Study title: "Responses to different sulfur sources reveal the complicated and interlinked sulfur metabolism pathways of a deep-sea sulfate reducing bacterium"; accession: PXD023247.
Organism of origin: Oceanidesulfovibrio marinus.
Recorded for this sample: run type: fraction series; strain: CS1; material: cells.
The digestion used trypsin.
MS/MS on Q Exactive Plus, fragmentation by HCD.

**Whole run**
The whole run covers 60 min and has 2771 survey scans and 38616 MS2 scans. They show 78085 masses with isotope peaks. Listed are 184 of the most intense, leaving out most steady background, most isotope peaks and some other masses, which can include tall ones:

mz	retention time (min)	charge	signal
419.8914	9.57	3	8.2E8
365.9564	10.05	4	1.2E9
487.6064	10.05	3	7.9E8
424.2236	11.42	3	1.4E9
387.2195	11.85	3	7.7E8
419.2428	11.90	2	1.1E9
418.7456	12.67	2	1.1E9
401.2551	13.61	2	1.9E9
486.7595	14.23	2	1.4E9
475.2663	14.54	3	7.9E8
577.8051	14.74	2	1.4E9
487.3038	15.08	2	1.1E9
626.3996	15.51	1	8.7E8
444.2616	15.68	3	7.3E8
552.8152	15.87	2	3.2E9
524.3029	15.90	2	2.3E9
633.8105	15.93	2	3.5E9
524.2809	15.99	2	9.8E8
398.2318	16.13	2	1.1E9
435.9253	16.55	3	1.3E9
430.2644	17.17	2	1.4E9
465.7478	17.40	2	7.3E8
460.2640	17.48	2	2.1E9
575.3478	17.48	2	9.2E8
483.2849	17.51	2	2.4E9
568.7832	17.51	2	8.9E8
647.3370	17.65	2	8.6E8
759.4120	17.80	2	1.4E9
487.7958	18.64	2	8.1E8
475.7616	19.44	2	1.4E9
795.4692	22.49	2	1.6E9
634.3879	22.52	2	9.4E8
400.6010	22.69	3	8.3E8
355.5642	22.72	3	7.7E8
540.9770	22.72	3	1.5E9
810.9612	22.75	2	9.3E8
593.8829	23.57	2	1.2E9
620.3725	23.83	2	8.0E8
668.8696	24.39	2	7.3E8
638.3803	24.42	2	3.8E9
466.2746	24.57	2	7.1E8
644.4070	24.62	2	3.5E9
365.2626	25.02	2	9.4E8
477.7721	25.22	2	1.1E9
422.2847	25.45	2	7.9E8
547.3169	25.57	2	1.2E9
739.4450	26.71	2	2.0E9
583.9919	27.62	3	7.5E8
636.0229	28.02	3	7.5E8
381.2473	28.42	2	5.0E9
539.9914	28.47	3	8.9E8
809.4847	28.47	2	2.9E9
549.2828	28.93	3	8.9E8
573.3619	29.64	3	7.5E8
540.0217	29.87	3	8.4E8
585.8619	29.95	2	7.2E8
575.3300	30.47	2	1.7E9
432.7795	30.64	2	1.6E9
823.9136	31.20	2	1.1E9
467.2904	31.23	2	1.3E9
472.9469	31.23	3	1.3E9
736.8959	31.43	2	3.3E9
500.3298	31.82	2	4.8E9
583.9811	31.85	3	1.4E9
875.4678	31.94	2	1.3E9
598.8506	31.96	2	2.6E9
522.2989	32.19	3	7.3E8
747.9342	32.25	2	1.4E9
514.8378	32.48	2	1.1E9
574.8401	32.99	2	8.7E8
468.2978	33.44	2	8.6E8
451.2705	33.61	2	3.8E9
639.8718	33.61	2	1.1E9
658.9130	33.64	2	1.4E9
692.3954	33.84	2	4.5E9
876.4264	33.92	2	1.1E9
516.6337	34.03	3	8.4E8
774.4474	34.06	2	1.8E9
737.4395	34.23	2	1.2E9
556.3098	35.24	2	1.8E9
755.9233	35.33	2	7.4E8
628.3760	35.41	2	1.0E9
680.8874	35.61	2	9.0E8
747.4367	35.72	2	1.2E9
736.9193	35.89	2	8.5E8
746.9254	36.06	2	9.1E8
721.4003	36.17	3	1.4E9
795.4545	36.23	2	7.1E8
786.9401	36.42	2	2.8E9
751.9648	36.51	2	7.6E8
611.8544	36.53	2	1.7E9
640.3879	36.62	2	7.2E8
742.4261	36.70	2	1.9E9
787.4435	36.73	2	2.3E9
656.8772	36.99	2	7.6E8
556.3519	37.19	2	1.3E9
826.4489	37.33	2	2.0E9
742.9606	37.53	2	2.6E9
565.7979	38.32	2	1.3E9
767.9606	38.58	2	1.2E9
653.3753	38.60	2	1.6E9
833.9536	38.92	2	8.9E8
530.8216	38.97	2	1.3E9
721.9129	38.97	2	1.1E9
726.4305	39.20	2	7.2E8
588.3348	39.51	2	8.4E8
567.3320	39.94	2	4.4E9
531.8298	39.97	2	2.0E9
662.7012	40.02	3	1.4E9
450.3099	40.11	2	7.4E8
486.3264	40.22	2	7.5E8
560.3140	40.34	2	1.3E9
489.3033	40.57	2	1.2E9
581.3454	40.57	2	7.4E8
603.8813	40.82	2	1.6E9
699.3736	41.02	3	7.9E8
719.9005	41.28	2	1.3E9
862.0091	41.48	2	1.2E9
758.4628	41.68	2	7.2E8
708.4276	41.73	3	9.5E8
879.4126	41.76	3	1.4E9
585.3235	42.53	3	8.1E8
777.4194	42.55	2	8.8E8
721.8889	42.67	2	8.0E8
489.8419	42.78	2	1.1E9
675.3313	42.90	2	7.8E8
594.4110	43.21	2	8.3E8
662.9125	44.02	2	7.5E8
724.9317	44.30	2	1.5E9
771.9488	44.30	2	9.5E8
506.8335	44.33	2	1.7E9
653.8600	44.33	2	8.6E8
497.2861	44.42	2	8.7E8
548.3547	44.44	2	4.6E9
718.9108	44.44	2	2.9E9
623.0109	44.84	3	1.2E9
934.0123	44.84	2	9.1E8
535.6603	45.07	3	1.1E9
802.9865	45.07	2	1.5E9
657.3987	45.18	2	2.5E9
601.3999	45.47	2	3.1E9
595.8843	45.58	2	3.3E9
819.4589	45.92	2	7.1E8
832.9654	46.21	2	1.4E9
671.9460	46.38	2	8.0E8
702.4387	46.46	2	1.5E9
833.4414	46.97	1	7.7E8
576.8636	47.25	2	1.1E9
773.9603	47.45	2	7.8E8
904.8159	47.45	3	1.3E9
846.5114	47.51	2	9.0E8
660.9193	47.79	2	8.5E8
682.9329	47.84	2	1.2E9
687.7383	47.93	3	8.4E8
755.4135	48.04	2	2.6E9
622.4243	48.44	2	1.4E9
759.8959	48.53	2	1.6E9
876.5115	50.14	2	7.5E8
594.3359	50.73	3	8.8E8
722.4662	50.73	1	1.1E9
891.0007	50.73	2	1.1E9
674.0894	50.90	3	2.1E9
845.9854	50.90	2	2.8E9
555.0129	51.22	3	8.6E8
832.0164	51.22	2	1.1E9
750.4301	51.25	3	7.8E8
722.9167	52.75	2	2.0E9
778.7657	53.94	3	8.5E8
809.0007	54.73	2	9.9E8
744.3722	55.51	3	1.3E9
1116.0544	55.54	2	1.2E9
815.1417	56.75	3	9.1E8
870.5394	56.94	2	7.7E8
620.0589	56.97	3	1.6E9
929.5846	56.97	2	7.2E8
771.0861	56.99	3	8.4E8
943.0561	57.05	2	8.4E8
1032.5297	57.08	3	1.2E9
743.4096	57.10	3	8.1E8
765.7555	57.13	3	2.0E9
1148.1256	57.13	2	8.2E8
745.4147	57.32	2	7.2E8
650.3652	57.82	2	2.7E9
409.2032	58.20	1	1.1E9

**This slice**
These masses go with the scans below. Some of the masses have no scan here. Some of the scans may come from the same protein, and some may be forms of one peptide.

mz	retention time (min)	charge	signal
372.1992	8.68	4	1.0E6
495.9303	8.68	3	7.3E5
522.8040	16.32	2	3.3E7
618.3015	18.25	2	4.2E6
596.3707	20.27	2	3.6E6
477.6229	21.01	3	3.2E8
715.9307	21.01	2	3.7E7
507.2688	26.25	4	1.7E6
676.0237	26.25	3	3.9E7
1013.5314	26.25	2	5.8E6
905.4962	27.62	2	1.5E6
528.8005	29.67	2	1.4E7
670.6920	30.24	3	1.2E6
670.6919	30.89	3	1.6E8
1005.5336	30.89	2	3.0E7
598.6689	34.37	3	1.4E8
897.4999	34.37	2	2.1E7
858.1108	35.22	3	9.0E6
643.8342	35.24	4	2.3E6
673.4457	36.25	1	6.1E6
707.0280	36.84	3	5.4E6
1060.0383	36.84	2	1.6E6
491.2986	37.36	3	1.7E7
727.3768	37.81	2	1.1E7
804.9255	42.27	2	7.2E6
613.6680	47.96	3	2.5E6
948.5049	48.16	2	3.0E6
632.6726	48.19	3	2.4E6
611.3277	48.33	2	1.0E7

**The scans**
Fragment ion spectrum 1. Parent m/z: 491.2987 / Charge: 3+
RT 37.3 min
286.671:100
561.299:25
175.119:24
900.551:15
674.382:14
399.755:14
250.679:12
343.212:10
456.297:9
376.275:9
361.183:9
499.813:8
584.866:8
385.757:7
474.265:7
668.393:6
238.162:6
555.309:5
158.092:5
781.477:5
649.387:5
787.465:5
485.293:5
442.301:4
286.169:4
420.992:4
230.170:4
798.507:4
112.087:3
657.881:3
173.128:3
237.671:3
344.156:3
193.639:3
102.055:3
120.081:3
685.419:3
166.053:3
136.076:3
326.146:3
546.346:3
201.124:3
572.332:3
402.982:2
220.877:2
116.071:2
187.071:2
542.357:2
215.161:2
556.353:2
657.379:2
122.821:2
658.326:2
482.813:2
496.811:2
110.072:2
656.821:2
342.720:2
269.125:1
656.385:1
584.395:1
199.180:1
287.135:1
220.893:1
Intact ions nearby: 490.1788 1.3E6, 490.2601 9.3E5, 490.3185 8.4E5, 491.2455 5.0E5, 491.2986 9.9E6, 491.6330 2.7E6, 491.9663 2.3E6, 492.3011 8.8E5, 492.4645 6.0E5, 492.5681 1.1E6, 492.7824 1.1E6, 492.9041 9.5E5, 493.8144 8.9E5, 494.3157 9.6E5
Fragment matches: 175.119 y1 +R; 361.183 y3 +GE; 474.265 y4 +L; 561.299 y5 +S; 674.382 y6 +L; 787.465 y7 +L; 900.551 y8 +L; 193.639 b1²⁺ +(+229.16)-R; 572.332 b3 +AD; 286.671 b3²⁺; 685.419 b4 +L; 343.212 b4²⁺; 798.507 b5 +L; 399.755 b5²⁺; 456.297 b6²⁺ +L; 499.813 b7²⁺ +S; 556.353 b8²⁺ +L; 584.866 b9²⁺ +G; 649.387 b10²⁺ +E; 158.092 y1-NH3; 287.135 y2-NH3; 344.156 y3-NH3; 555.309 b3-NH3; 668.393 b4-NH3; 781.477 b5-NH3; 485.293 precursor-H2O³⁺; 173.128 internal LS-CO; 187.071 internal AD; 201.124 internal LS; 102.055 Imm-E; 112.087 Imm-R-NH3; 230.170 cleaved tag
Peptide call: (+229.16)-RADLLLSLGER
How sure: 0.99
From: Aminopeptidase (DQK91_10095, A0A6P1ZL25)

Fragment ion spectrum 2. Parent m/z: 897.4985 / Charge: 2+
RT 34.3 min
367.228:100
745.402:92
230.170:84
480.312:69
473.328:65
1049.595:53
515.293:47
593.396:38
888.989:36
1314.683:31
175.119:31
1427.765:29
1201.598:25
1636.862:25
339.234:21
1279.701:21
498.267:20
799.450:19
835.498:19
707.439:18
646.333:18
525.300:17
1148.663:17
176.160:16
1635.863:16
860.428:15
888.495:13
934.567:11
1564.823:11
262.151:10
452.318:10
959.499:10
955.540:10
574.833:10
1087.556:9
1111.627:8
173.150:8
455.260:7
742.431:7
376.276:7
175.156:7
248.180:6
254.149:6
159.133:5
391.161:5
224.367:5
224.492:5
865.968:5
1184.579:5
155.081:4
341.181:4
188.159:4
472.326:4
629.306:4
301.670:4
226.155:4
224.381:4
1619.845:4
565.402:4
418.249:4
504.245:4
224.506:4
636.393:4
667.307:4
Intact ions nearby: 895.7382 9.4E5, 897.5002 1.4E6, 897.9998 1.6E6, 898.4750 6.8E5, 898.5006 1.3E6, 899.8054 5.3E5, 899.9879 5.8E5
Fragment matches: 175.119 y1 +R; 262.151 y2 +S; 515.293 y5 +PGV; 646.333 y6 +M; 745.402 y7 +V; 860.428 y8 +D; 959.499 y9 +V; 1087.556 y10 +Q; 1201.598 y11 +N; 1314.683 y12 +L; 1427.765 y13 +L; 367.228 b1 +(+229.16)-H; 480.312 b2 +L; 593.396 b3 +L; 707.439 b4 +N; 835.498 b5 +Q; 934.567 b6 +V; 1049.595 b7 +D; 525.300 b7²⁺; 1148.663 b8 +V; 574.833 b8²⁺; 1279.701 b9 +M; 498.267 y5-NH3; 629.306 y6-NH3; 1184.579 y11-NH3; 339.234 a1; 452.318 a2; 565.402 a3; 888.495 precursor-H2O²⁺; 888.989 precursor-NH3²⁺; 155.081 internal PG; 254.149 internal PGV; 341.181 internal PGVS; 455.260 internal LNQV; 230.170 cleaved tag
Peptide call: (+229.16)-HLLNQVDVMPGVSR
How sure: 0.99
From: Choloylglycine hydrolase/NAAA C-terminal domain-containing protein (DQK91_19730, A0A6P1ZCF4)

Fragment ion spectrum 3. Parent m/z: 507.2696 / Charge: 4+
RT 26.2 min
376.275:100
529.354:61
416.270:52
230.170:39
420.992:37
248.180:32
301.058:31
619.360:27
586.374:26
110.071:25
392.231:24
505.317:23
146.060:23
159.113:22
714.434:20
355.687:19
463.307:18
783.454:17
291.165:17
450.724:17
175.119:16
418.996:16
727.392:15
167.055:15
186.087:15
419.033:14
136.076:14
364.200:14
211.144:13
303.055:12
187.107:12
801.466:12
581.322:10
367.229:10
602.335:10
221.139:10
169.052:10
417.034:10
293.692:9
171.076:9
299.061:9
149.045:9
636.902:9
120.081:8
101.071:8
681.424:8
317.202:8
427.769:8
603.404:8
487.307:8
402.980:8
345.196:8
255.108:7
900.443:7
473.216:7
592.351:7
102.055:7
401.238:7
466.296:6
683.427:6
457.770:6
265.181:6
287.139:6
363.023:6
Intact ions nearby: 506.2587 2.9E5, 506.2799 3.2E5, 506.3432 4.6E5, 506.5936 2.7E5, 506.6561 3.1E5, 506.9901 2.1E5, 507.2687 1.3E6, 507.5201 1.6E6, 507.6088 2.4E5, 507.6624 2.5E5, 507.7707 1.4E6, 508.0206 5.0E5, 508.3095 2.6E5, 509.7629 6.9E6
Fragment matches: 376.275 y1 +K(+229.16); 505.317 y2 +E; 619.360 y3 +N; 317.202 b1 +(+229.16)-S; 416.270 b2 +V; 529.354 b3 +L; 586.374 b4 +G; 714.434 b5 +Q; 801.466 b6 +S; 487.307 y2-H2O; 602.335 y3-NH3; 783.454 b6-H2O; 101.071 Imm-Q; 102.055 Imm-E; 230.170 cleaved tag
Peptide call: (+229.16)-SVLGQSVSTDGM(+15.99)NEK(+229.16)
How sure: 0.99
From: Choloylglycine hydrolase/NAAA C-terminal domain-containing protein (DQK91_19730, A0A6P1ZCF4)

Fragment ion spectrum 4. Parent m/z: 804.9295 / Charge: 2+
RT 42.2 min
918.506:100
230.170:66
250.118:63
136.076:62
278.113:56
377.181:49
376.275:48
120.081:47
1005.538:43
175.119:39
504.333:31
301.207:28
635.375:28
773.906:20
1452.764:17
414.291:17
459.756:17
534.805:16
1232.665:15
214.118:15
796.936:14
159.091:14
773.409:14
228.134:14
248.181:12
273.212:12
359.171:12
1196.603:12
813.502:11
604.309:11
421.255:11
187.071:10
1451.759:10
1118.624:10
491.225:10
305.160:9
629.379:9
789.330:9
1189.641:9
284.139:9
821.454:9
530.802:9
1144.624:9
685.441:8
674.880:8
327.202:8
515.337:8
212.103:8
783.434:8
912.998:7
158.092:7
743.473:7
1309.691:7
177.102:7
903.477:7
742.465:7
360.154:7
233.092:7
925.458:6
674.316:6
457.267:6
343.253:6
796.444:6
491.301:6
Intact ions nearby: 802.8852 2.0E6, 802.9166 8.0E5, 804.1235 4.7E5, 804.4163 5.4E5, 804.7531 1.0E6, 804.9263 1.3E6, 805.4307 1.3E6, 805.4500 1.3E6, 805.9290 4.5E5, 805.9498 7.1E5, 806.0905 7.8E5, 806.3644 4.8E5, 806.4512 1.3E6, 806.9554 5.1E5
Fragment matches: 376.275 y1 +K(+229.16); 504.333 y2 +Q; 635.375 y3 +M; 821.454 y4 +W; 918.506 y5 +P; 459.756 y5²⁺; 1005.538 y6 +S; 1118.624 y7 +L; 1232.665 y8 +N; 278.113 b2 +NY; 377.181 b3 +V; 491.225 b4 +N; 604.309 b5 +L; 359.171 b3-H2O; 360.154 b3-NH3; 674.316 b6-NH3; 250.118 a2; 214.118 internal VN; 228.134 internal NL; 284.139 internal PW; 327.202 internal VNL; 136.076 Imm-Y; 159.091 Imm-W; 230.170 cleaved tag
Peptide call: NYVNLSPWMQK(+229.16)
How sure: 0.90
From: Choloylglycine hydrolase/NAAA C-terminal domain-containing protein (DQK91_19730, A0A6P1ZCF4)

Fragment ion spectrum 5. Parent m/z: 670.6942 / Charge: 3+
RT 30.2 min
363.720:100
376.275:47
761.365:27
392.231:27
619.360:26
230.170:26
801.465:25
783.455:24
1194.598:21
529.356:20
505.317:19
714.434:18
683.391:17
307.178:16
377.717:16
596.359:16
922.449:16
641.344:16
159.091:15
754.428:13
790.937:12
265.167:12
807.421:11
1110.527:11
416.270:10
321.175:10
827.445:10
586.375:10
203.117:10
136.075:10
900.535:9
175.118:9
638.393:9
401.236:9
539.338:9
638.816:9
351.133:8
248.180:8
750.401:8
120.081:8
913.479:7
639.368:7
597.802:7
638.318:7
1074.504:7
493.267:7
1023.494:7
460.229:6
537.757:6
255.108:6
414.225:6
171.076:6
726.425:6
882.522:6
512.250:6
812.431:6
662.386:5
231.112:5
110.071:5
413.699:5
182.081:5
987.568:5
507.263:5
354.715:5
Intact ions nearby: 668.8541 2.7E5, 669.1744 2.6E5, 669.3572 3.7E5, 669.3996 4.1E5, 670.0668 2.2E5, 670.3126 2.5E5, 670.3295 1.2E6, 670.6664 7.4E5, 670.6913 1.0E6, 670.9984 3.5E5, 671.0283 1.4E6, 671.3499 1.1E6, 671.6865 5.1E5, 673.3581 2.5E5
Against scan 3, this peptide measures about 15.99 Da lighter. Shared peaks include scan 3's b2, b3, b4, b5, b6, y1, y2 and y3.
Fragment matches: 376.275 y1 +K(+229.16); 505.317 y2 +E; 619.360 y3 +N; 750.401 y4 +M; 807.421 y5 +G; 922.449 y6 +D; 1023.494 y7 +T; 512.250 y7²⁺; 1110.527 y8 +S; 416.270 b2 +(+229.16)-SV; 529.356 b3 +L; 586.375 b4 +G; 714.434 b5 +Q; 801.465 b6 +S; 900.535 b7 +V; 987.568 b8 +S; 783.455 b6-H2O; 882.522 b7-H2O; 230.170 cleaved tag
Peptide call: (+229.16)-SVLGQSVSTDGMNEK(+229.16)
How sure: 0.99
From: Choloylglycine hydrolase/NAAA C-terminal domain-containing protein (DQK91_19730, A0A6P1ZCF4)

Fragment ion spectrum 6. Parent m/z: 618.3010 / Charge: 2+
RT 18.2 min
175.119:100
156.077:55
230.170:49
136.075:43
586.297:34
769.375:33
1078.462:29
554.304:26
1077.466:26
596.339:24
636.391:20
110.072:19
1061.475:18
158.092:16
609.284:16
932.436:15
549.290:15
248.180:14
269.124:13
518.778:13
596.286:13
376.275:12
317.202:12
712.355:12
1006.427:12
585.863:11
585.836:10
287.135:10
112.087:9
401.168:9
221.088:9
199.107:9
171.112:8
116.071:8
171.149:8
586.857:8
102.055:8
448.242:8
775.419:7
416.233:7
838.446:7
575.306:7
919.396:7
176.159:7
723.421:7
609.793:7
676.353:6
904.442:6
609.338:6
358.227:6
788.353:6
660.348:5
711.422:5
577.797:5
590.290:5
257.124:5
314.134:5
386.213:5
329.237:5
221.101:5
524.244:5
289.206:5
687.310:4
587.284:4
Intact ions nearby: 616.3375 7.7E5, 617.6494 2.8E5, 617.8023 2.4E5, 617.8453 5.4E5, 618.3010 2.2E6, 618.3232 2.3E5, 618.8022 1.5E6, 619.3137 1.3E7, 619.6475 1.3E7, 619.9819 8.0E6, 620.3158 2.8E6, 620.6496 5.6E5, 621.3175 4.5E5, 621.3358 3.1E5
Fragment matches: 175.119 y1 +R; 524.244 y4 +GYE; 687.310 y5 +Y; 788.353 y6 +T; 919.396 y7 +M; 317.202 b1 +(+229.16)-S; 448.242 b2 +M; 549.290 b3 +T; 712.355 b4 +Y; 769.375 b5 +G; 932.436 b6 +Y; 1061.475 b7 +E; 158.092 y1-NH3; 287.135 y2-NH3; 289.206 a1; 904.442 a6; 102.055 Imm-E; 112.087 Imm-R-NH3; 136.075 Imm-Y; 230.170 cleaved tag
Peptide call: (+229.16)-SMTYGYER
How sure: 0.99
From: Dehydratase (DQK91_08020, A0A6P1ZIX0)

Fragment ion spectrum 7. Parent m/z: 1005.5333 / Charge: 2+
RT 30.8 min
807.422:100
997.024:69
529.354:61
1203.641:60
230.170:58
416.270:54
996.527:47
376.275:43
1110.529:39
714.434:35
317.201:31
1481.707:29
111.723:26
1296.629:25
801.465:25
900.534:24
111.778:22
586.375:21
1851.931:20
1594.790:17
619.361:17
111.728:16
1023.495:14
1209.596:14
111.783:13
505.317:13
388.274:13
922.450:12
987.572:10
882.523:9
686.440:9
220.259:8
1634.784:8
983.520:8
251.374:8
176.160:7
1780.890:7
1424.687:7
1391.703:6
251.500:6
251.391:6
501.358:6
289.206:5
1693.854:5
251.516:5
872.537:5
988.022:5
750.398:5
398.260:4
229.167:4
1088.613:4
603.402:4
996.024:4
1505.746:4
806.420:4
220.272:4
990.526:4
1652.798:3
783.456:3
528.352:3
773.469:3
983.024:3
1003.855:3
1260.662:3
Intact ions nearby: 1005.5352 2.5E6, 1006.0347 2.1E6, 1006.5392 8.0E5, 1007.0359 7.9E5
The same neutral mass as scan 5, at another charge. Recurring here: that scan's y1, y2, y3, y4, y5, y6, y7 and y8.
Fragment matches: 376.275 y1 +K(+229.16); 505.317 y2 +E; 619.361 y3 +N; 750.398 y4 +M; 807.422 y5 +G; 922.450 y6 +D; 1023.495 y7 +T; 1110.529 y8 +S; 1209.596 y9 +V; 1296.629 y10 +S; 1424.687 y11 +Q; 1481.707 y12 +G; 1594.790 y13 +L; 1693.854 y14 +V; 317.201 b1 +(+229.16)-S; 416.270 b2 +V; 529.354 b3 +L; 586.375 b4 +G; 714.434 b5 +Q; 801.465 b6 +S; 900.534 b7 +V; 987.572 b8 +S; 1088.613 b9 +T; 1203.641 b10 +D; 1260.662 b11 +G; 1391.703 b12 +M; 1505.746 b13 +N; 1634.784 b14 +E; 398.260 b2-H2O; 783.456 b6-H2O; 882.523 b7-H2O; 289.206 a1; 388.274 a2; 501.358 a3; 686.440 a5; 773.469 a6; 872.537 a7; 996.527 precursor-H2O²⁺; 997.024 precursor-NH3²⁺; 230.170 cleaved tag
Peptide call: (+229.16)-SVLGQSVSTDGMNEK(+229.16)
How sure: 0.99
From: Choloylglycine hydrolase/NAAA C-terminal domain-containing protein (DQK91_19730, A0A6P1ZCF4)

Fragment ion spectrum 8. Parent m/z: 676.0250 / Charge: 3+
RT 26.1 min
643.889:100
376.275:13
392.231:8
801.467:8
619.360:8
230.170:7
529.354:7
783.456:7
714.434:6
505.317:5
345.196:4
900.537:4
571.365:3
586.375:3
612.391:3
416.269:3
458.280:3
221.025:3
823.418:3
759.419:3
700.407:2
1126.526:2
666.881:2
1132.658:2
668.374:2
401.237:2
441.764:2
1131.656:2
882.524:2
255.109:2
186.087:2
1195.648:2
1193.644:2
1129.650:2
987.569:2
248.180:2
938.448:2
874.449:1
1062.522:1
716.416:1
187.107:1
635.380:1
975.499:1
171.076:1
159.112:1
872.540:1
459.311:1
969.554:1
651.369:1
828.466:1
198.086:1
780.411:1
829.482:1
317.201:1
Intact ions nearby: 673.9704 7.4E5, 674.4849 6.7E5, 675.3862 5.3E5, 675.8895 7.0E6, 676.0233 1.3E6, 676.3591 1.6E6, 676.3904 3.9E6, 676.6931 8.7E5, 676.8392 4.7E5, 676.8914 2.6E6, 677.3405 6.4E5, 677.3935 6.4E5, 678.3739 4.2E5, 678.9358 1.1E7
Same neutral mass as scan 3, in a different charge state and at about the same time. Shared peaks include scan 3's b2, b3, b4, b5, b6, y1, y2 and y3.
Fragment matches: 376.275 y1 +K(+229.16); 505.317 y2 +E; 619.360 y3 +N; 823.418 y5 +GM(+15.99); 938.448 y6 +D; 1126.526 y8 +ST; 317.201 b1 +(+229.16)-S; 416.269 b2 +V; 529.354 b3 +L; 586.375 b4 +G; 714.434 b5 +Q; 801.467 b6 +S; 900.537 b7 +V; 987.569 b8 +S; 759.419 y5-CH4SO; 874.449 y6-CH4SO; 975.499 y7-CH4SO; 1062.522 y8-CH4SO; 783.456 b6-H2O; 882.524 b7-H2O; 969.554 b8-H2O; 872.540 a7; 230.170 cleaved tag
Peptide call: (+229.16)-SVLGQSVSTDGM(+15.99)NEK(+229.16)
How sure: 0.99
From: Choloylglycine hydrolase/NAAA C-terminal domain-containing protein (DQK91_19730, A0A6P1ZCF4)

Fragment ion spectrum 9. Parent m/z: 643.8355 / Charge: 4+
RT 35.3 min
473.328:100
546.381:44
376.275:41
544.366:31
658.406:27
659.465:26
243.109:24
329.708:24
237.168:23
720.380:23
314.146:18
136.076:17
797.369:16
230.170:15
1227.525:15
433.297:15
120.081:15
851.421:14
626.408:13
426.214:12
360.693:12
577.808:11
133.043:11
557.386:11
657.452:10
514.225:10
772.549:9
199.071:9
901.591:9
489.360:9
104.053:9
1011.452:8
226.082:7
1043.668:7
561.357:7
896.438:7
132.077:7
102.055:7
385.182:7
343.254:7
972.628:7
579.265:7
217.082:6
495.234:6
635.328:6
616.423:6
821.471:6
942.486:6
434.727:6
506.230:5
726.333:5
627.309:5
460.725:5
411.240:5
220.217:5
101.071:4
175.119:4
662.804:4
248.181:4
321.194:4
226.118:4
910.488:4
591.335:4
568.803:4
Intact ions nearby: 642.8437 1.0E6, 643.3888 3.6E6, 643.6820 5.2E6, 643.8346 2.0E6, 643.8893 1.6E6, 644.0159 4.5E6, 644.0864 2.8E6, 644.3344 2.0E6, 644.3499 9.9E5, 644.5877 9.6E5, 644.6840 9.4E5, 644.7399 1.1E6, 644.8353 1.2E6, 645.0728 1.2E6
Fragment matches: 376.275 y1 +K(+229.16); 433.297 y2 +G; 561.357 y3 +Q; 658.406 y4 +P; 329.708 y4²⁺; 821.471 y5 +Y; 411.240 y5²⁺; 579.265 b3 +(+229.16)-SM(+15.99)D; 726.333 b4 +F; 797.369 b5 +A; 896.438 b6 +V; 321.194 y4-NH3²⁺; 101.071 Imm-Q; 104.053 Imm-M; 120.081 Imm-F; 136.076 Imm-Y; 230.170 cleaved tag
Peptide call: (+229.16)-SM(+15.99)DFAVNDQAQVTVYPQGK(+229.16)
How sure: 0.99
From: Choloylglycine hydrolase/NAAA C-terminal domain-containing protein (DQK91_19730, A0A6P1ZCF4)

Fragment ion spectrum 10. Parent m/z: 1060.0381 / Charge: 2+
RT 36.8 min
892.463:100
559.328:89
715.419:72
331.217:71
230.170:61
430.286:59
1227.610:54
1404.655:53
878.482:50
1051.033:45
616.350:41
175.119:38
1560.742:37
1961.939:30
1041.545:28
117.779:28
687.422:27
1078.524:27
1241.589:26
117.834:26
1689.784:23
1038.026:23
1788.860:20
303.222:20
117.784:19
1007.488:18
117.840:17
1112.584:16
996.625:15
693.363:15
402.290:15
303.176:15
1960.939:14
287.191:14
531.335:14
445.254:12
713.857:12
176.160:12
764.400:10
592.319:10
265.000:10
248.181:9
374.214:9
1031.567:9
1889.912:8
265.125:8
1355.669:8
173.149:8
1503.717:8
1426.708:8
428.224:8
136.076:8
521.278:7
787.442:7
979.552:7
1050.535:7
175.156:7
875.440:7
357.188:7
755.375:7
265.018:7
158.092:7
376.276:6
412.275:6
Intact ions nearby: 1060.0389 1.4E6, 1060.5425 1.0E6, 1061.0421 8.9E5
Fragment matches: 175.119 y1 +R; 303.176 y3 +GA; 374.214 y4 +A; 445.254 y5 +A; 592.319 y6 +F; 693.363 y7 +T; 764.400 y8 +A; 892.463 y9 +Q; 1007.488 y10 +D; 1078.524 y11 +A; 1241.589 y12 +Y; 1404.655 y13 +Y; 1503.717 y14 +V; 1560.742 y15 +G; 1689.784 y16 +E; 1788.860 y17 +V; 331.217 b1 +(+229.16)-T; 430.286 b2 +V; 559.328 b3 +E; 616.350 b4 +G; 715.419 b5 +V; 878.482 b6 +Y; 1041.545 b7 +Y; 1112.584 b8 +A; 1227.610 b9 +D; 1355.669 b10 +Q; 1426.708 b11 +A; 158.092 y1-NH3; 357.188 y4-NH3; 428.224 y5-NH3; 875.440 y9-NH3; 412.275 b2-H2O; 303.222 a1; 402.290 a2; 531.335 a3; 687.422 a5; 1051.033 precursor-H2O²⁺; 136.076 Imm-Y; 230.170 cleaved tag
Peptide call: (+229.16)-TVEGVYYADQATFAAGAR
How sure: 0.99
From: Aminopeptidase (DQK91_10095, A0A6P1ZL25)

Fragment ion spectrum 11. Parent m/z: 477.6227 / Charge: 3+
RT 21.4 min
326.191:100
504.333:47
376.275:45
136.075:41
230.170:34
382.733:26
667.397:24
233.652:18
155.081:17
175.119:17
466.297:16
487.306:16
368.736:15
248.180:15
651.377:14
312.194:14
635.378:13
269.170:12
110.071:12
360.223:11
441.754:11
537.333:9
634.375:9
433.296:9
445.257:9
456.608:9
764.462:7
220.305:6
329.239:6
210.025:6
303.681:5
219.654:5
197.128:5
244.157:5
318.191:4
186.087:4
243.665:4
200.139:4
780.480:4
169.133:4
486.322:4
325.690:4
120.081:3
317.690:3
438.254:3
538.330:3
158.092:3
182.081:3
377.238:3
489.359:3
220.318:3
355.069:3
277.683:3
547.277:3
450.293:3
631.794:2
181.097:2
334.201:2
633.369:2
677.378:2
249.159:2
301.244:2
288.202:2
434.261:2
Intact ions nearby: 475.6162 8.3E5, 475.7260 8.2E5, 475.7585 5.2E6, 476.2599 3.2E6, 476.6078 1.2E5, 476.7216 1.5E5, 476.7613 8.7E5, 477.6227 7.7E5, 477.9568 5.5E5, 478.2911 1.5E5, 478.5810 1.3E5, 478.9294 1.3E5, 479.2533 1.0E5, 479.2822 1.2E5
Fragment matches: 376.275 y1 +K(+229.16); 504.333 y2 +Q; 667.397 y3 +Y; 334.201 y3²⁺; 780.480 y4 +L; 329.239 b1 +(+229.16)-V; 466.297 b2 +H; 233.652 b2²⁺; 537.333 b3 +A; 269.170 b3²⁺; 651.377 b4 +N; 326.191 b4²⁺; 764.462 b5 +L; 382.733 b5²⁺; 486.322 y2-H2O; 487.306 y2-NH3; 244.157 y2-NH3²⁺; 325.690 y3-NH3²⁺; 633.369 b4-H2O; 301.244 a1; 158.092 internal AN-CO; 186.087 internal AN; 110.071 Imm-H; 136.075 Imm-Y; 230.170 cleaved tag
Peptide call: (+229.16)-VHANLYQK(+229.16)
How sure: 0.99
From: Rubrerythrin family protein (DQK91_17010, A0A6P1ZDZ5)

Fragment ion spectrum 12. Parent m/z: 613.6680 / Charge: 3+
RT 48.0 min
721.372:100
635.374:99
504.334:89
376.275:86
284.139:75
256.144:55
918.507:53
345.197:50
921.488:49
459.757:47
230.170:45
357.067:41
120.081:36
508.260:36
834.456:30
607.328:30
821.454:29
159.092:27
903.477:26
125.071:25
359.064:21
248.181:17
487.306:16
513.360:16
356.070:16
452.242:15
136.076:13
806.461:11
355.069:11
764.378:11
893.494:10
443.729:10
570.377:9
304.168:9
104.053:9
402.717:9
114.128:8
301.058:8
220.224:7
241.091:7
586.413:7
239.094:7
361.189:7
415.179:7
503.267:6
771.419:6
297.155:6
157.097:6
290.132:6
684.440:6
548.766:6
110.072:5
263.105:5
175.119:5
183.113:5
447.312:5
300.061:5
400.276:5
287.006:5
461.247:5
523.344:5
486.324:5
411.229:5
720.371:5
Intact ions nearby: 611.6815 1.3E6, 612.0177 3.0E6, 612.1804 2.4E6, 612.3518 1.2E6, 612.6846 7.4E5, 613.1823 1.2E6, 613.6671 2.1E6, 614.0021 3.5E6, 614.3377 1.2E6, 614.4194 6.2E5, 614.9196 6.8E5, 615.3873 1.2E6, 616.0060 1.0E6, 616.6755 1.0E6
Against scan 4, this peptide measures about 230.14 Da heavier. Recurring here: scan 4's y1, y2, y3, y4, y5 and y5²⁺. Moved by the same mass: scan 4's b2 to 508.260, b3 to 607.328, b4 to 721.372, b5 to 834.456.
Fragment matches: 376.275 y1 +K(+229.16); 504.334 y2 +Q; 635.374 y3 +M; 821.454 y4 +W; 411.229 y4²⁺; 918.507 y5 +P; 459.757 y5²⁺; 345.197 b1 +(+229.16)-N(+0.98); 508.260 b2 +Y; 607.328 b3 +V; 721.372 b4 +N; 834.456 b5 +L; 921.488 b6 +S; 486.324 y2-H2O; 487.306 y2-NH3; 402.717 y4-NH3²⁺; 903.477 b6-H2O; 806.461 a5; 893.494 a6; 256.144 internal PW-CO; 284.139 internal PW; 415.179 internal PWM; 104.053 Imm-M; 136.076 Imm-Y; 159.092 Imm-W; 230.170 cleaved tag
Peptide call: (+229.16)-N(+0.98)YVNLSPWMQK(+229.16)
How sure: 0.99
From: Choloylglycine hydrolase/NAAA C-terminal domain-containing protein (DQK91_19730, A0A6P1ZCF4)

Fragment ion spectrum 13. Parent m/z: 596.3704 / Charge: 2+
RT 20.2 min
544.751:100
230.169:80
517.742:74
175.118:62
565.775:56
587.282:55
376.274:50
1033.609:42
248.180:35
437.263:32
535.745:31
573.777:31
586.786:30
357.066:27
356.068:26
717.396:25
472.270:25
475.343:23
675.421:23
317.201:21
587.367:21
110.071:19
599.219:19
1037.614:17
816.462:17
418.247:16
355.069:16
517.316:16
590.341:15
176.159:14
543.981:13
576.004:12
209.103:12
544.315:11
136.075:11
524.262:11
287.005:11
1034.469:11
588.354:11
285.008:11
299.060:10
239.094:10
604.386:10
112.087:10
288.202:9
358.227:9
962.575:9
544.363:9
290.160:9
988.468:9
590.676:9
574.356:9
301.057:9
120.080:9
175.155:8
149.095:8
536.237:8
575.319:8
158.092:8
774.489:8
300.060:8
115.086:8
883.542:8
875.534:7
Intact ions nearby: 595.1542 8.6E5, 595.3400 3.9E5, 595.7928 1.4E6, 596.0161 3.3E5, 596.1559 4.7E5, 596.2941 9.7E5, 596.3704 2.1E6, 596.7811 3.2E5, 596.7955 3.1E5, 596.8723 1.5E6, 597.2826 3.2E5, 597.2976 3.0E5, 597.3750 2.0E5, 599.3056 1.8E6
Fragment matches: 376.274 y1 +K(+229.16); 475.343 y2 +V; 604.386 y3 +E; 675.421 y4 +A; 774.489 y5 +V; 875.534 y6 +T; 317.201 b1 +(+229.16)-S; 418.247 b2 +T; 517.316 b3 +V; 588.354 b4 +A; 717.396 b5 +E; 816.462 b6 +V; 587.367 precursor-H2O²⁺; 230.169 cleaved tag
Peptide call: (+229.16)-STVAEVK(+229.16)
How sure: 0.99
From: Choloylglycine hydrolase/NAAA C-terminal domain-containing protein (DQK91_19730, A0A6P1ZCF4)

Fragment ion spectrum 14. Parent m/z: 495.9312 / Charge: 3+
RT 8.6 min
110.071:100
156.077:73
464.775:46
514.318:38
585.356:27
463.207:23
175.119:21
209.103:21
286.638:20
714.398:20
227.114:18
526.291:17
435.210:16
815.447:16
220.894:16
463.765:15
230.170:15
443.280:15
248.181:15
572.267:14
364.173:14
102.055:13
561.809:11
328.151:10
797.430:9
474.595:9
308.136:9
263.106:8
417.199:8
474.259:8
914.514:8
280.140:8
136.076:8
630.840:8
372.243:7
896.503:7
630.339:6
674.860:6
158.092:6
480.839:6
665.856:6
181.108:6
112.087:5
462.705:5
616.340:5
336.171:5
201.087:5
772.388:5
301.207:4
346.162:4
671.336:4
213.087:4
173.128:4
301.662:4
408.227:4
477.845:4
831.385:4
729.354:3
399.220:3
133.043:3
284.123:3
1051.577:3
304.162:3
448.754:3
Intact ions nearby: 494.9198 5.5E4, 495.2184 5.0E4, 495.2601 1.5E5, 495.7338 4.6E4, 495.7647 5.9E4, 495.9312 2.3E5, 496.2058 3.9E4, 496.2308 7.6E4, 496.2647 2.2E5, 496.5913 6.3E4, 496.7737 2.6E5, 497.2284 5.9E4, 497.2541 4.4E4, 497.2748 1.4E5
Fragment matches: 156.077 y1 +H; 227.114 y2 +A; 364.173 y3 +H; 435.210 y4 +A; 572.267 y5 +H; 286.638 y5²⁺; 671.336 y6 +V; 336.171 y6²⁺; 772.388 y7 +T; 301.207 b1 +(+229.16)-A; 372.243 b2 +A; 443.280 b3 +A; 514.318 b4 +A; 585.356 b5 +A; 714.398 b6 +E; 815.447 b7 +T; 914.514 b8 +V; 1051.577 b9 +H; 526.291 b9²⁺; 561.809 b10²⁺ +A; 630.339 b11²⁺ +H; 665.856 b12²⁺ +A; 209.103 y2-H2O; 346.162 y3-H2O; 417.199 y4-H2O; 797.430 b7-H2O; 896.503 b8-H2O; 201.087 internal AE; 280.140 internal AHA; 102.055 Imm-E; 110.071 Imm-H; 230.170 cleaved tag; 630.840 b11²⁺ iso1
Peptide call: (+229.16)-AAAAAETVHAHAH
How sure: 0.99
From: Rubrerythrin family protein (DQK91_17010, A0A6P1ZDZ5)

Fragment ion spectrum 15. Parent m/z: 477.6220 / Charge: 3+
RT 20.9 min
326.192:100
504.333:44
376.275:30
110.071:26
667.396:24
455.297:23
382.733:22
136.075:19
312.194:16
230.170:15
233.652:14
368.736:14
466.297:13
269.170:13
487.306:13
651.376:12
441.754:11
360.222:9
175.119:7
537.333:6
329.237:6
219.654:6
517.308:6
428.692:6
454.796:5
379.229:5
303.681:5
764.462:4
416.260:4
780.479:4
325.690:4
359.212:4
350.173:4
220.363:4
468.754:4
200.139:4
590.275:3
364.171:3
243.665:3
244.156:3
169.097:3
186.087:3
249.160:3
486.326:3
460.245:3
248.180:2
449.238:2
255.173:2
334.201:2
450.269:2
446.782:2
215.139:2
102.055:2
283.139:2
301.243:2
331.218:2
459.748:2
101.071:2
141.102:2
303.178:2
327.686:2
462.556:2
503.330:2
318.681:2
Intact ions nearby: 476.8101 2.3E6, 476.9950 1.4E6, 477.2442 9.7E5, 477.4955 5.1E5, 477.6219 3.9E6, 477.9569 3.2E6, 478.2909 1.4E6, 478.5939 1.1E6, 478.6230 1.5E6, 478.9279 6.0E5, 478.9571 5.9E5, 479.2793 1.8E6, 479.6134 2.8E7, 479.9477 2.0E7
Same precursor as scan 11. The peaks in common include scan 11's b4²⁺, b5, b5²⁺, y1, y2, y3, y3²⁺ and y4.
Fragment matches: 376.275 y1 +K(+229.16); 504.333 y2 +Q; 667.396 y3 +Y; 334.201 y3²⁺; 780.479 y4 +L; 329.237 b1 +(+229.16)-V; 466.297 b2 +H; 233.652 b2²⁺; 537.333 b3 +A; 269.170 b3²⁺; 651.376 b4 +N; 326.192 b4²⁺; 764.462 b5 +L; 382.733 b5²⁺; 486.326 y2-H2O; 487.306 y2-NH3; 244.156 y2-NH3²⁺; 325.690 y3-NH3²⁺; 301.243 a1; 186.087 internal AN; 101.071 Imm-Q; 110.071 Imm-H; 136.075 Imm-Y; 230.170 cleaved tag
Peptide call: (+229.16)-VHANLYQK(+229.16)
How sure: 0.99
From: Rubrerythrin family protein (DQK91_17010, A0A6P1ZDZ5)

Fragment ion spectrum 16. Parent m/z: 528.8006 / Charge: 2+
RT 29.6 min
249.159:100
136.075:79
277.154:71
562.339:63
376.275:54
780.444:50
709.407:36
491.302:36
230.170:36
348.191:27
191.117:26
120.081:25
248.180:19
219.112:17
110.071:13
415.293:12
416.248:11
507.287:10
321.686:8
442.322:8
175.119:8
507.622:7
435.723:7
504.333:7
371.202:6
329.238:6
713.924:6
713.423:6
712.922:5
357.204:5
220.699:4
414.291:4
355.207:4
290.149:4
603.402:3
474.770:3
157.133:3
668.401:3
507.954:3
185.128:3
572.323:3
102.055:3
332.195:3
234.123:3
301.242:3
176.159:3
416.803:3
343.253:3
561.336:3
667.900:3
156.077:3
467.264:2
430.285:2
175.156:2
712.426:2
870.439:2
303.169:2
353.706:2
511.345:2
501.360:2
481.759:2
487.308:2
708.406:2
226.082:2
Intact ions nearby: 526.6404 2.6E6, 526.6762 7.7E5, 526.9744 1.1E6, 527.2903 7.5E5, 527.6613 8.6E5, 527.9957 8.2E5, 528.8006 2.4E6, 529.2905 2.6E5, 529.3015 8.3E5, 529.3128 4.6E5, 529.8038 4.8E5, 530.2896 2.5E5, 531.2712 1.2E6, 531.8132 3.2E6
Fragment matches: 376.275 y1 +K(+229.16); 491.302 y2 +D; 562.339 y3 +A; 709.407 y4 +F; 355.207 y4²⁺; 780.444 y5 +A; 277.154 b2 +YL; 348.191 b3 +A; 249.159 a2; 157.133 internal LA-CO; 185.128 internal LA; 191.117 internal AF-CO; 219.112 internal AF; 290.149 internal AFA; 332.195 internal LAF; 120.081 Imm-F; 136.075 Imm-Y; 230.170 cleaved tag
Peptide call: YLAFADK(+229.16)
How sure: 0.95
From: Rubrerythrin family protein (DQK91_17010, A0A6P1ZDZ5)

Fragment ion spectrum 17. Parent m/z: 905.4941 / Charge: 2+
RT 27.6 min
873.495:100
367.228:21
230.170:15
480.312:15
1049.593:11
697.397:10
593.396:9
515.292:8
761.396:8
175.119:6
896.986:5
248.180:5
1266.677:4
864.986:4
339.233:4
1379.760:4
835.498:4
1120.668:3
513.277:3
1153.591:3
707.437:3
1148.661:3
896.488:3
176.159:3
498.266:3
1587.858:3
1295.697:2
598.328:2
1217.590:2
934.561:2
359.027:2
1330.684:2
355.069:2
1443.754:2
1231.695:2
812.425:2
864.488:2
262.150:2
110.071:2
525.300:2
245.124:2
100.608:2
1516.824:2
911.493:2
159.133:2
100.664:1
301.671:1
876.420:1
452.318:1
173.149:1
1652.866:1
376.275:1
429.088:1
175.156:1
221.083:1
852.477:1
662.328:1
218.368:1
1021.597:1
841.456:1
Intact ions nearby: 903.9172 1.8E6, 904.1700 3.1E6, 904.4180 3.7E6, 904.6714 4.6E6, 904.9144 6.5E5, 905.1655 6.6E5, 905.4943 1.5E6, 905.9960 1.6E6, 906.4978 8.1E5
Relative to scan 2, this peptide measures about 15.99 Da heavier. Shared peaks include that scan's b5, b6, b7, b7²⁺, b8, y1, y2 and y5. Moved by the same mass: scan 2's b9 to 1295.697, y6 to 662.328, y7 to 761.396, y8 to 876.420, y11 to 1217.590.
Fragment matches: 175.119 y1 +R; 262.150 y2 +S; 515.292 y5 +PGV; 662.328 y6 +M(+15.99); 761.396 y7 +V; 876.420 y8 +D; 1217.590 y11 +NQV; 1330.684 y12 +L; 1443.754 y13 +L; 367.228 b1 +(+229.16)-H; 480.312 b2 +L; 593.396 b3 +L; 707.437 b4 +N; 835.498 b5 +Q; 934.561 b6 +V; 1049.593 b7 +D; 525.300 b7²⁺; 1148.661 b8 +V; 1295.697 b9 +M(+15.99); 245.124 y2-NH3; 498.266 y5-NH3; 598.328 y6-CH4SO; 697.397 y7-CH4SO; 812.425 y8-CH4SO; 911.493 y9-CH4SO; 1153.591 y11-CH4SO; 1266.677 y12-CH4SO; 1379.760 y13-CH4SO; 1231.695 b9-CH4SO; 339.233 a1; 452.318 a2; 1021.597 a7; 1120.668 a8; 873.495 precursor-CH4SO²⁺; 896.488 precursor-H2O²⁺; 896.986 precursor-NH3²⁺; 110.071 Imm-H; 230.170 cleaved tag
Peptide call: (+229.16)-HLLNQVDVM(+15.99)PGVSR
How sure: 0.99
From: Choloylglycine hydrolase/NAAA C-terminal domain-containing protein (DQK91_19730, A0A6P1ZCF4)

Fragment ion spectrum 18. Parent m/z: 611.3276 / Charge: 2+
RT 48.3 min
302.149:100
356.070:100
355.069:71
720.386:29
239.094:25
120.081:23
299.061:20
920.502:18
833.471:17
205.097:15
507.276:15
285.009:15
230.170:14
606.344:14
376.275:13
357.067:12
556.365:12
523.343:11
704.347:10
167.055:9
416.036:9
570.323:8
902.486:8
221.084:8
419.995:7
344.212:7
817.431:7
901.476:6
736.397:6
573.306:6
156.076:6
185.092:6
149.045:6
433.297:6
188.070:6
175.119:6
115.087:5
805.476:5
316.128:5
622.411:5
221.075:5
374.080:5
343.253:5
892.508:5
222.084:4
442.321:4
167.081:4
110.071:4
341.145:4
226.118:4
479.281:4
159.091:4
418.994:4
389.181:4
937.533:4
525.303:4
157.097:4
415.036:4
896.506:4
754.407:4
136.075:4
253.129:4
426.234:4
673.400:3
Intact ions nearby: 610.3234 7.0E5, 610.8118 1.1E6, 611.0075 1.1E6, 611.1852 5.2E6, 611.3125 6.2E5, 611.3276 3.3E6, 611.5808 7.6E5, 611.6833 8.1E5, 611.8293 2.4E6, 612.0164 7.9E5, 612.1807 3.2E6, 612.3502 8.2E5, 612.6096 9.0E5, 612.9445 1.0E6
Fragment matches: 205.097 y1 +W; 302.149 y2 +P; 389.181 y3 +S; 344.212 b1 +(+229.16)-N; 507.276 b2 +Y; 606.344 b3 +V; 720.386 b4 +N; 833.471 b5 +L; 920.502 b6 +S; 902.486 b6-H2O; 479.281 a2; 805.476 a5; 892.508 a6; 136.075 Imm-Y; 159.091 Imm-W; 230.170 cleaved tag
Peptide call: (+229.16)-NYVNLSPW
How sure: 0.99
From: Choloylglycine hydrolase/NAAA C-terminal domain-containing protein (DQK91_19730, A0A6P1ZCF4)

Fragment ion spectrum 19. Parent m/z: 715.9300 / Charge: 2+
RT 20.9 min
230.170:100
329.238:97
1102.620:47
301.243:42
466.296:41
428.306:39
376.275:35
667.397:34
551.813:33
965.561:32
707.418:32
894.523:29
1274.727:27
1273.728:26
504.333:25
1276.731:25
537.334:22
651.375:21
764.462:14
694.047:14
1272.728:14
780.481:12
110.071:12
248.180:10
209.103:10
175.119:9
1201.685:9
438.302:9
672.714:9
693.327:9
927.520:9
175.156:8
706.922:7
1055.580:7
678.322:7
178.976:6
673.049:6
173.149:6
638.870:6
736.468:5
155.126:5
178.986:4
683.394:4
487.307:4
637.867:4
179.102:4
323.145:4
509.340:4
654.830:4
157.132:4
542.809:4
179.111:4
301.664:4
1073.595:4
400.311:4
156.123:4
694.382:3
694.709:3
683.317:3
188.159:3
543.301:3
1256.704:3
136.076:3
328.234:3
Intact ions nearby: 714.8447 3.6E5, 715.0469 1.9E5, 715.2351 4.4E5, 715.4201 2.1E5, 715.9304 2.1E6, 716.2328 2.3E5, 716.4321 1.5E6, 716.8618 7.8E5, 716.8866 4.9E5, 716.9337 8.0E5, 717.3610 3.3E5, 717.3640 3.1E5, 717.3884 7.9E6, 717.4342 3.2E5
Same neutral mass as scan 11, in a different charge state and at about the same time. Recurring here: that scan's b2, b3, b4, b5, y1, y2, y3 and y4.
Fragment matches: 376.275 y1 +K(+229.16); 504.333 y2 +Q; 667.397 y3 +Y; 780.481 y4 +L; 894.523 y5 +N; 965.561 y6 +A; 1102.620 y7 +H; 551.813 y7²⁺; 329.238 b1 +(+229.16)-V; 466.296 b2 +H; 537.334 b3 +A; 651.375 b4 +N; 764.462 b5 +L; 927.520 b6 +Y; 1055.580 b7 +Q; 487.307 y2-NH3; 543.301 y7-NH3²⁺; 301.243 a1; 438.302 a2; 509.340 a3; 736.468 a5; 706.922 precursor-H2O²⁺; 707.418 precursor-NH3²⁺; 209.103 internal HA; 323.145 internal HAN; 110.071 Imm-H; 136.076 Imm-Y; 230.170 cleaved tag
Peptide call: (+229.16)-VHANLYQK(+229.16)
How sure: 0.99
From: Rubrerythrin family protein (DQK91_17010, A0A6P1ZDZ5)

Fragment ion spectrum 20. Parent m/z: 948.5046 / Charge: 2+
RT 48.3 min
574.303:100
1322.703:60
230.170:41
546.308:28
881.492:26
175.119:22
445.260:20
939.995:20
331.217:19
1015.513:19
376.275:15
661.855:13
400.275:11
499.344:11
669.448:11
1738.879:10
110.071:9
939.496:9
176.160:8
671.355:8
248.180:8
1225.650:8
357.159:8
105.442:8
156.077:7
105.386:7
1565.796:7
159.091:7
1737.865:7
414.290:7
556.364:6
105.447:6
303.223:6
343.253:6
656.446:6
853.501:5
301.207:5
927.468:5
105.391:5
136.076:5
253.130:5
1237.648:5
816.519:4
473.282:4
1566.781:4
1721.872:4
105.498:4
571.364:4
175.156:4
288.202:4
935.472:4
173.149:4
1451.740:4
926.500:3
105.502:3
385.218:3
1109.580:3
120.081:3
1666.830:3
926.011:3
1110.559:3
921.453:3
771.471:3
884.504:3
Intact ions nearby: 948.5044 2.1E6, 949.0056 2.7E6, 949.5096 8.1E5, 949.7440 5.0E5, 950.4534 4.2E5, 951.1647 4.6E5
Fragment matches: 175.119 y1 +R; 288.202 y2 +L; 473.282 y4 +AN; 1015.513 y8; 1225.650 y10 +PL; 1322.703 y11 +P; 661.855 y11²⁺; 1451.740 y12 +E; 1565.796 y13 +N; 331.217 b1 +(+229.16)-T; 445.260 b2 +N; 574.303 b3 +E; 671.355 b4 +P; 881.492 b6 +PL; 1109.580 b8 +PM; 1237.648 b9 +Q; 1721.872 b13; 385.218 y3-NH3; 303.223 a1; 546.308 a3; 853.501 a6; 939.496 precursor-H2O²⁺; 939.995 precursor-NH3²⁺; 357.159 internal PMQ; 159.091 Imm-W; 230.170 cleaved tag
Peptide call: (+229.16)-TNEPPLPMQWANLR
How sure: 0.99
From: Choloylglycine hydrolase/NAAA C-terminal domain-containing protein (DQK91_19730, A0A6P1ZCF4)

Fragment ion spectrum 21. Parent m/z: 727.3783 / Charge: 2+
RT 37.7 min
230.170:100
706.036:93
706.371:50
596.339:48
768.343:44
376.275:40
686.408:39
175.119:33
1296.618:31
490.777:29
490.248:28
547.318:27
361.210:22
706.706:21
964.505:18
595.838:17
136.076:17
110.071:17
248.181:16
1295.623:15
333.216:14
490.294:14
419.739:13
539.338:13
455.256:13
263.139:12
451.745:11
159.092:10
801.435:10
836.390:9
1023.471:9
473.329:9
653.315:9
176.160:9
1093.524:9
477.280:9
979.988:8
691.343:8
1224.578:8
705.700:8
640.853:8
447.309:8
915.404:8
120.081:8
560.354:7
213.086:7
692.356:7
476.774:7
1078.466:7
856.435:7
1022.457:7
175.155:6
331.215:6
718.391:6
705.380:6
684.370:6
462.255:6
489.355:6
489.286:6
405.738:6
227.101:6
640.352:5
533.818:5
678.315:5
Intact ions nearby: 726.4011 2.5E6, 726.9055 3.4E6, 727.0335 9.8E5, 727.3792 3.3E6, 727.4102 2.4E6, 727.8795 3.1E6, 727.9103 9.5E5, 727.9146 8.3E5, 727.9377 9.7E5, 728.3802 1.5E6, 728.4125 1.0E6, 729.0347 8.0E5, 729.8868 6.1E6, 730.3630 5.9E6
Fragment matches: 376.275 y1 +K(+229.16); 539.338 y2 +Y; 686.408 y3 +F; 801.435 y4 +D; 964.505 y5 +Y; 361.210 b1 +(+229.16)-M; 490.248 b2 +E; 653.315 b3 +Y; 768.343 b4 +D; 915.404 b5 +F; 1078.466 b6 +Y; 333.216 a1; 462.255 a2; 120.081 Imm-F; 136.076 Imm-Y; 230.170 cleaved tag
Peptide call: (+229.16)-MEYDFYK(+229.16)
How sure: 0.99
From: Aminopeptidase (DQK91_10095, A0A6P1ZL25)

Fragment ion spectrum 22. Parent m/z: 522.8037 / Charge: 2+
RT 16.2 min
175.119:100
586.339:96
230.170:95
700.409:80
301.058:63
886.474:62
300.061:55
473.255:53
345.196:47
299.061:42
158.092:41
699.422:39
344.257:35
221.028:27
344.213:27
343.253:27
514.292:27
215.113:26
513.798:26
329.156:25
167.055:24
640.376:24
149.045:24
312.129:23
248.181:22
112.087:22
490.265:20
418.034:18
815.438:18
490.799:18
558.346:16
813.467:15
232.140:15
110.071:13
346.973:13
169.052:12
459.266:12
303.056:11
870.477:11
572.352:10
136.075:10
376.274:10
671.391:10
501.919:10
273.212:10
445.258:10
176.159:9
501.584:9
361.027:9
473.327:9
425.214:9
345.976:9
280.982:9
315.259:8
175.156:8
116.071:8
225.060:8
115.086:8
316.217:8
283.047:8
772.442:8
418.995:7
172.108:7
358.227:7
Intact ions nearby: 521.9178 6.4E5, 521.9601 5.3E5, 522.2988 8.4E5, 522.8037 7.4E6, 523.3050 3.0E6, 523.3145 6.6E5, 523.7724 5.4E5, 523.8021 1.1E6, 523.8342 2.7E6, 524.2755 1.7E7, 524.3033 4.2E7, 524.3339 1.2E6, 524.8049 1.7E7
Fragment matches: 175.119 y1 +R; 232.140 y2 +G; 459.266 y4 +IN; 572.352 y5 +I; 700.409 y7 +GA; 345.196 b1 +(+229.16)-D; 473.255 b3 +GA; 586.339 b4 +I; 699.422 b5 +I; 813.467 b6 +N; 158.092 y1-NH3; 215.113 y2-NH3; 329.156 y3-NH3; 445.258 a3; 558.346 a4; 513.798 precursor-H2O²⁺; 514.292 precursor-NH3²⁺; 112.087 Imm-R-NH3; 230.170 cleaved tag
Peptide call: (+229.16)-DGAIINGR
How sure: 0.99
From: Choloylglycine hydrolase/NAAA C-terminal domain-containing protein (DQK91_19730, A0A6P1ZCF4)

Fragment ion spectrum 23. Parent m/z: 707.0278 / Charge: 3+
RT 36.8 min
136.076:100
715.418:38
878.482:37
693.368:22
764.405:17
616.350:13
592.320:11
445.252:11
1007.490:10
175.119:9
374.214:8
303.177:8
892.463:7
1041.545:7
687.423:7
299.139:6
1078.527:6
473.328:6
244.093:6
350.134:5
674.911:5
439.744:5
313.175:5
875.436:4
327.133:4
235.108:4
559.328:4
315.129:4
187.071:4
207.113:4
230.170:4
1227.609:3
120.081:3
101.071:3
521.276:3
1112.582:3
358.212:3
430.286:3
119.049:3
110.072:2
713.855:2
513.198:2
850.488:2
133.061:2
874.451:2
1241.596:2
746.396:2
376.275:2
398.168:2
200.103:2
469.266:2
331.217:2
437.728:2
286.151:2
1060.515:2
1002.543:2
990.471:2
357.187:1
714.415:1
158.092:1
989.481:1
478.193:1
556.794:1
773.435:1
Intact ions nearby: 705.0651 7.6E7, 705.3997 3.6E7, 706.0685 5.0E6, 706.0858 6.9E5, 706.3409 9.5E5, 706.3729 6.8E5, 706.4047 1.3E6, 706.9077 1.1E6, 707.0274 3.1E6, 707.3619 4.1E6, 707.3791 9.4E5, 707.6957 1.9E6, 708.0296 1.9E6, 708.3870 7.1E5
Same neutral mass as scan 10, at another charge and at about the same time. The peaks in common include that scan's y5, y6, y7, y8, y9, y10, y11 and y12.
Fragment matches: 175.119 y1 +R; 303.177 y3 +GA; 374.214 y4 +A; 445.252 y5 +A; 592.320 y6 +F; 693.368 y7 +T; 764.405 y8 +A; 892.463 y9 +Q; 1007.490 y10 +D; 1078.527 y11 +A; 1241.596 y12 +Y; 331.217 b1 +(+229.16)-T; 430.286 b2 +V; 559.328 b3 +E; 616.350 b4 +G; 715.418 b5 +V; 878.482 b6 +Y; 1041.545 b7 +Y; 1112.582 b8 +A; 1227.609 b9 +D; 158.092 y1-NH3; 286.151 y3-NH3; 357.187 y4-NH3; 746.396 y8-H2O; 874.451 y9-H2O; 875.436 y9-NH3; 437.728 y9-H2O²⁺; 989.481 y10-H2O; 990.471 y10-NH3; 1060.515 y11-H2O; 687.423 a5; 850.488 a6; 187.071 internal EG; 200.103 internal QA; 207.113 internal YA-CO; 235.108 internal YA; 244.093 internal DQ; 299.139 internal YY-CO; 315.129 internal ADQ; 327.133 internal YY; 350.134 internal YAD; 398.168 internal YYA; 478.193 internal YADQ; 513.198 internal YYAD; 101.071 Imm-Q; 120.081 Imm-F; 136.076 Imm-Y; 230.170 cleaved tag
Peptide call: (+229.16)-TVEGVYYADQATFAAGAR
How sure: 0.99
From: Aminopeptidase (DQK91_10095, A0A6P1ZL25)

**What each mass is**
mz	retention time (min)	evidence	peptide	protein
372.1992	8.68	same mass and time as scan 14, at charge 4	(+229.16)-AAAAAETVHAHAH	Rubrerythrin family protein (A0A6P1ZDZ5)
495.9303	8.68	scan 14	(+229.16)-AAAAAETVHAHAH	Rubrerythrin family protein (A0A6P1ZDZ5)
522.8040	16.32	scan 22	(+229.16)-DGAIINGR	Choloylglycine hydrolase/NAAA C-terminal domain-containing protein (A0A6P1ZCF4)
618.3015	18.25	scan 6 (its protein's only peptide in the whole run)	(+229.16)-SMTYGYER	Dehydratase (A0A6P1ZIX0) (rests on one peptide)
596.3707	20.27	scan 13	(+229.16)-STVAEVK(+229.16)	Choloylglycine hydrolase/NAAA C-terminal domain-containing protein (A0A6P1ZCF4)
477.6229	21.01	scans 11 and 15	(+229.16)-VHANLYQK(+229.16)	Rubrerythrin family protein (A0A6P1ZDZ5)
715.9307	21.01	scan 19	(+229.16)-VHANLYQK(+229.16)	Rubrerythrin family protein (A0A6P1ZDZ5)
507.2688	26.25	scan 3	(+229.16)-SVLGQSVSTDGM(+15.99)NEK(+229.16)	Choloylglycine hydrolase/NAAA C-terminal domain-containing protein (A0A6P1ZCF4)
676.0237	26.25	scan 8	(+229.16)-SVLGQSVSTDGM(+15.99)NEK(+229.16)	Choloylglycine hydrolase/NAAA C-terminal domain-containing protein (A0A6P1ZCF4)
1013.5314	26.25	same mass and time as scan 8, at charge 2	(+229.16)-SVLGQSVSTDGM(+15.99)NEK(+229.16)	Choloylglycine hydrolase/NAAA C-terminal domain-containing protein (A0A6P1ZCF4)
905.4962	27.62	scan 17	(+229.16)-HLLNQVDVM(+15.99)PGVSR	Choloylglycine hydrolase/NAAA C-terminal domain-containing protein (A0A6P1ZCF4)
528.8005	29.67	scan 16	YLAFADK(+229.16)	Rubrerythrin family protein (A0A6P1ZDZ5)
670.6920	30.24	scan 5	(+229.16)-SVLGQSVSTDGMNEK(+229.16)	Choloylglycine hydrolase/NAAA C-terminal domain-containing protein (A0A6P1ZCF4)
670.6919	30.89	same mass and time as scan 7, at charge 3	(+229.16)-SVLGQSVSTDGMNEK(+229.16)	Choloylglycine hydrolase/NAAA C-terminal domain-containing protein (A0A6P1ZCF4)
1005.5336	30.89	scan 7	(+229.16)-SVLGQSVSTDGMNEK(+229.16)	Choloylglycine hydrolase/NAAA C-terminal domain-containing protein (A0A6P1ZCF4)
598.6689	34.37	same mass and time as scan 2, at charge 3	(+229.16)-HLLNQVDVMPGVSR	Choloylglycine hydrolase/NAAA C-terminal domain-containing protein (A0A6P1ZCF4)
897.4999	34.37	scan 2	(+229.16)-HLLNQVDVMPGVSR	Choloylglycine hydrolase/NAAA C-terminal domain-containing protein (A0A6P1ZCF4)
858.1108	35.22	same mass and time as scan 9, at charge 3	(+229.16)-SM(+15.99)DFAVNDQAQVTVYPQGK(+229.16)	Choloylglycine hydrolase/NAAA C-terminal domain-containing protein (A0A6P1ZCF4)
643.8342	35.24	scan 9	(+229.16)-SM(+15.99)DFAVNDQAQVTVYPQGK(+229.16)	Choloylglycine hydrolase/NAAA C-terminal domain-containing protein (A0A6P1ZCF4)
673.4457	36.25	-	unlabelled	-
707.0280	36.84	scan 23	(+229.16)-TVEGVYYADQATFAAGAR	Aminopeptidase (A0A6P1ZL25)
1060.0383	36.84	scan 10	(+229.16)-TVEGVYYADQATFAAGAR	Aminopeptidase (A0A6P1ZL25)
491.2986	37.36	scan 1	(+229.16)-RADLLLSLGER	Aminopeptidase (A0A6P1ZL25)
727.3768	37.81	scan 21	(+229.16)-MEYDFYK(+229.16)	Aminopeptidase (A0A6P1ZL25)
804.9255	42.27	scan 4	NYVNLSPWMQK(+229.16)	Choloylglycine hydrolase/NAAA C-terminal domain-containing protein (A0A6P1ZCF4)
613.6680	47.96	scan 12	(+229.16)-N(+0.98)YVNLSPWMQK(+229.16)	Choloylglycine hydrolase/NAAA C-terminal domain-containing protein (A0A6P1ZCF4)
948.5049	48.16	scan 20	(+229.16)-TNEPPLPMQWANLR	Choloylglycine hydrolase/NAAA C-terminal domain-containing protein (A0A6P1ZCF4)
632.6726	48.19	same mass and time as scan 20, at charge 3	(+229.16)-TNEPPLPMQWANLR	Choloylglycine hydrolase/NAAA C-terminal domain-containing protein (A0A6P1ZCF4)
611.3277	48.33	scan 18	(+229.16)-NYVNLSPW	Choloylglycine hydrolase/NAAA C-terminal domain-containing protein (A0A6P1ZCF4)

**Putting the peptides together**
- Scans 1, 10, 21 and 23: 3 peptides of Aminopeptidase (DQK91_10095, A0A6P1ZL25). These scans cover residues 68-74, 211-221 and 245-262 of its 399 residues.
- Scans 2, 3, 4, 5, 7, 8, 9, 12, 13, 17, 18, 20 and 22: 8 peptides of Choloylglycine hydrolase/NAAA C-terminal domain-containing protein (DQK91_19730, A0A6P1ZCF4). These scans cover residues 52-78, 103-117, 157-163, 217-241 and 297-310 of its 379 residues.
- Scans 11, 14, 15, 16 and 19: 3 peptides of Rubrerythrin family protein (DQK91_17010, A0A6P1ZDZ5). These scans cover residues 22-28, 43-55 and 112-119 of its 164 residues.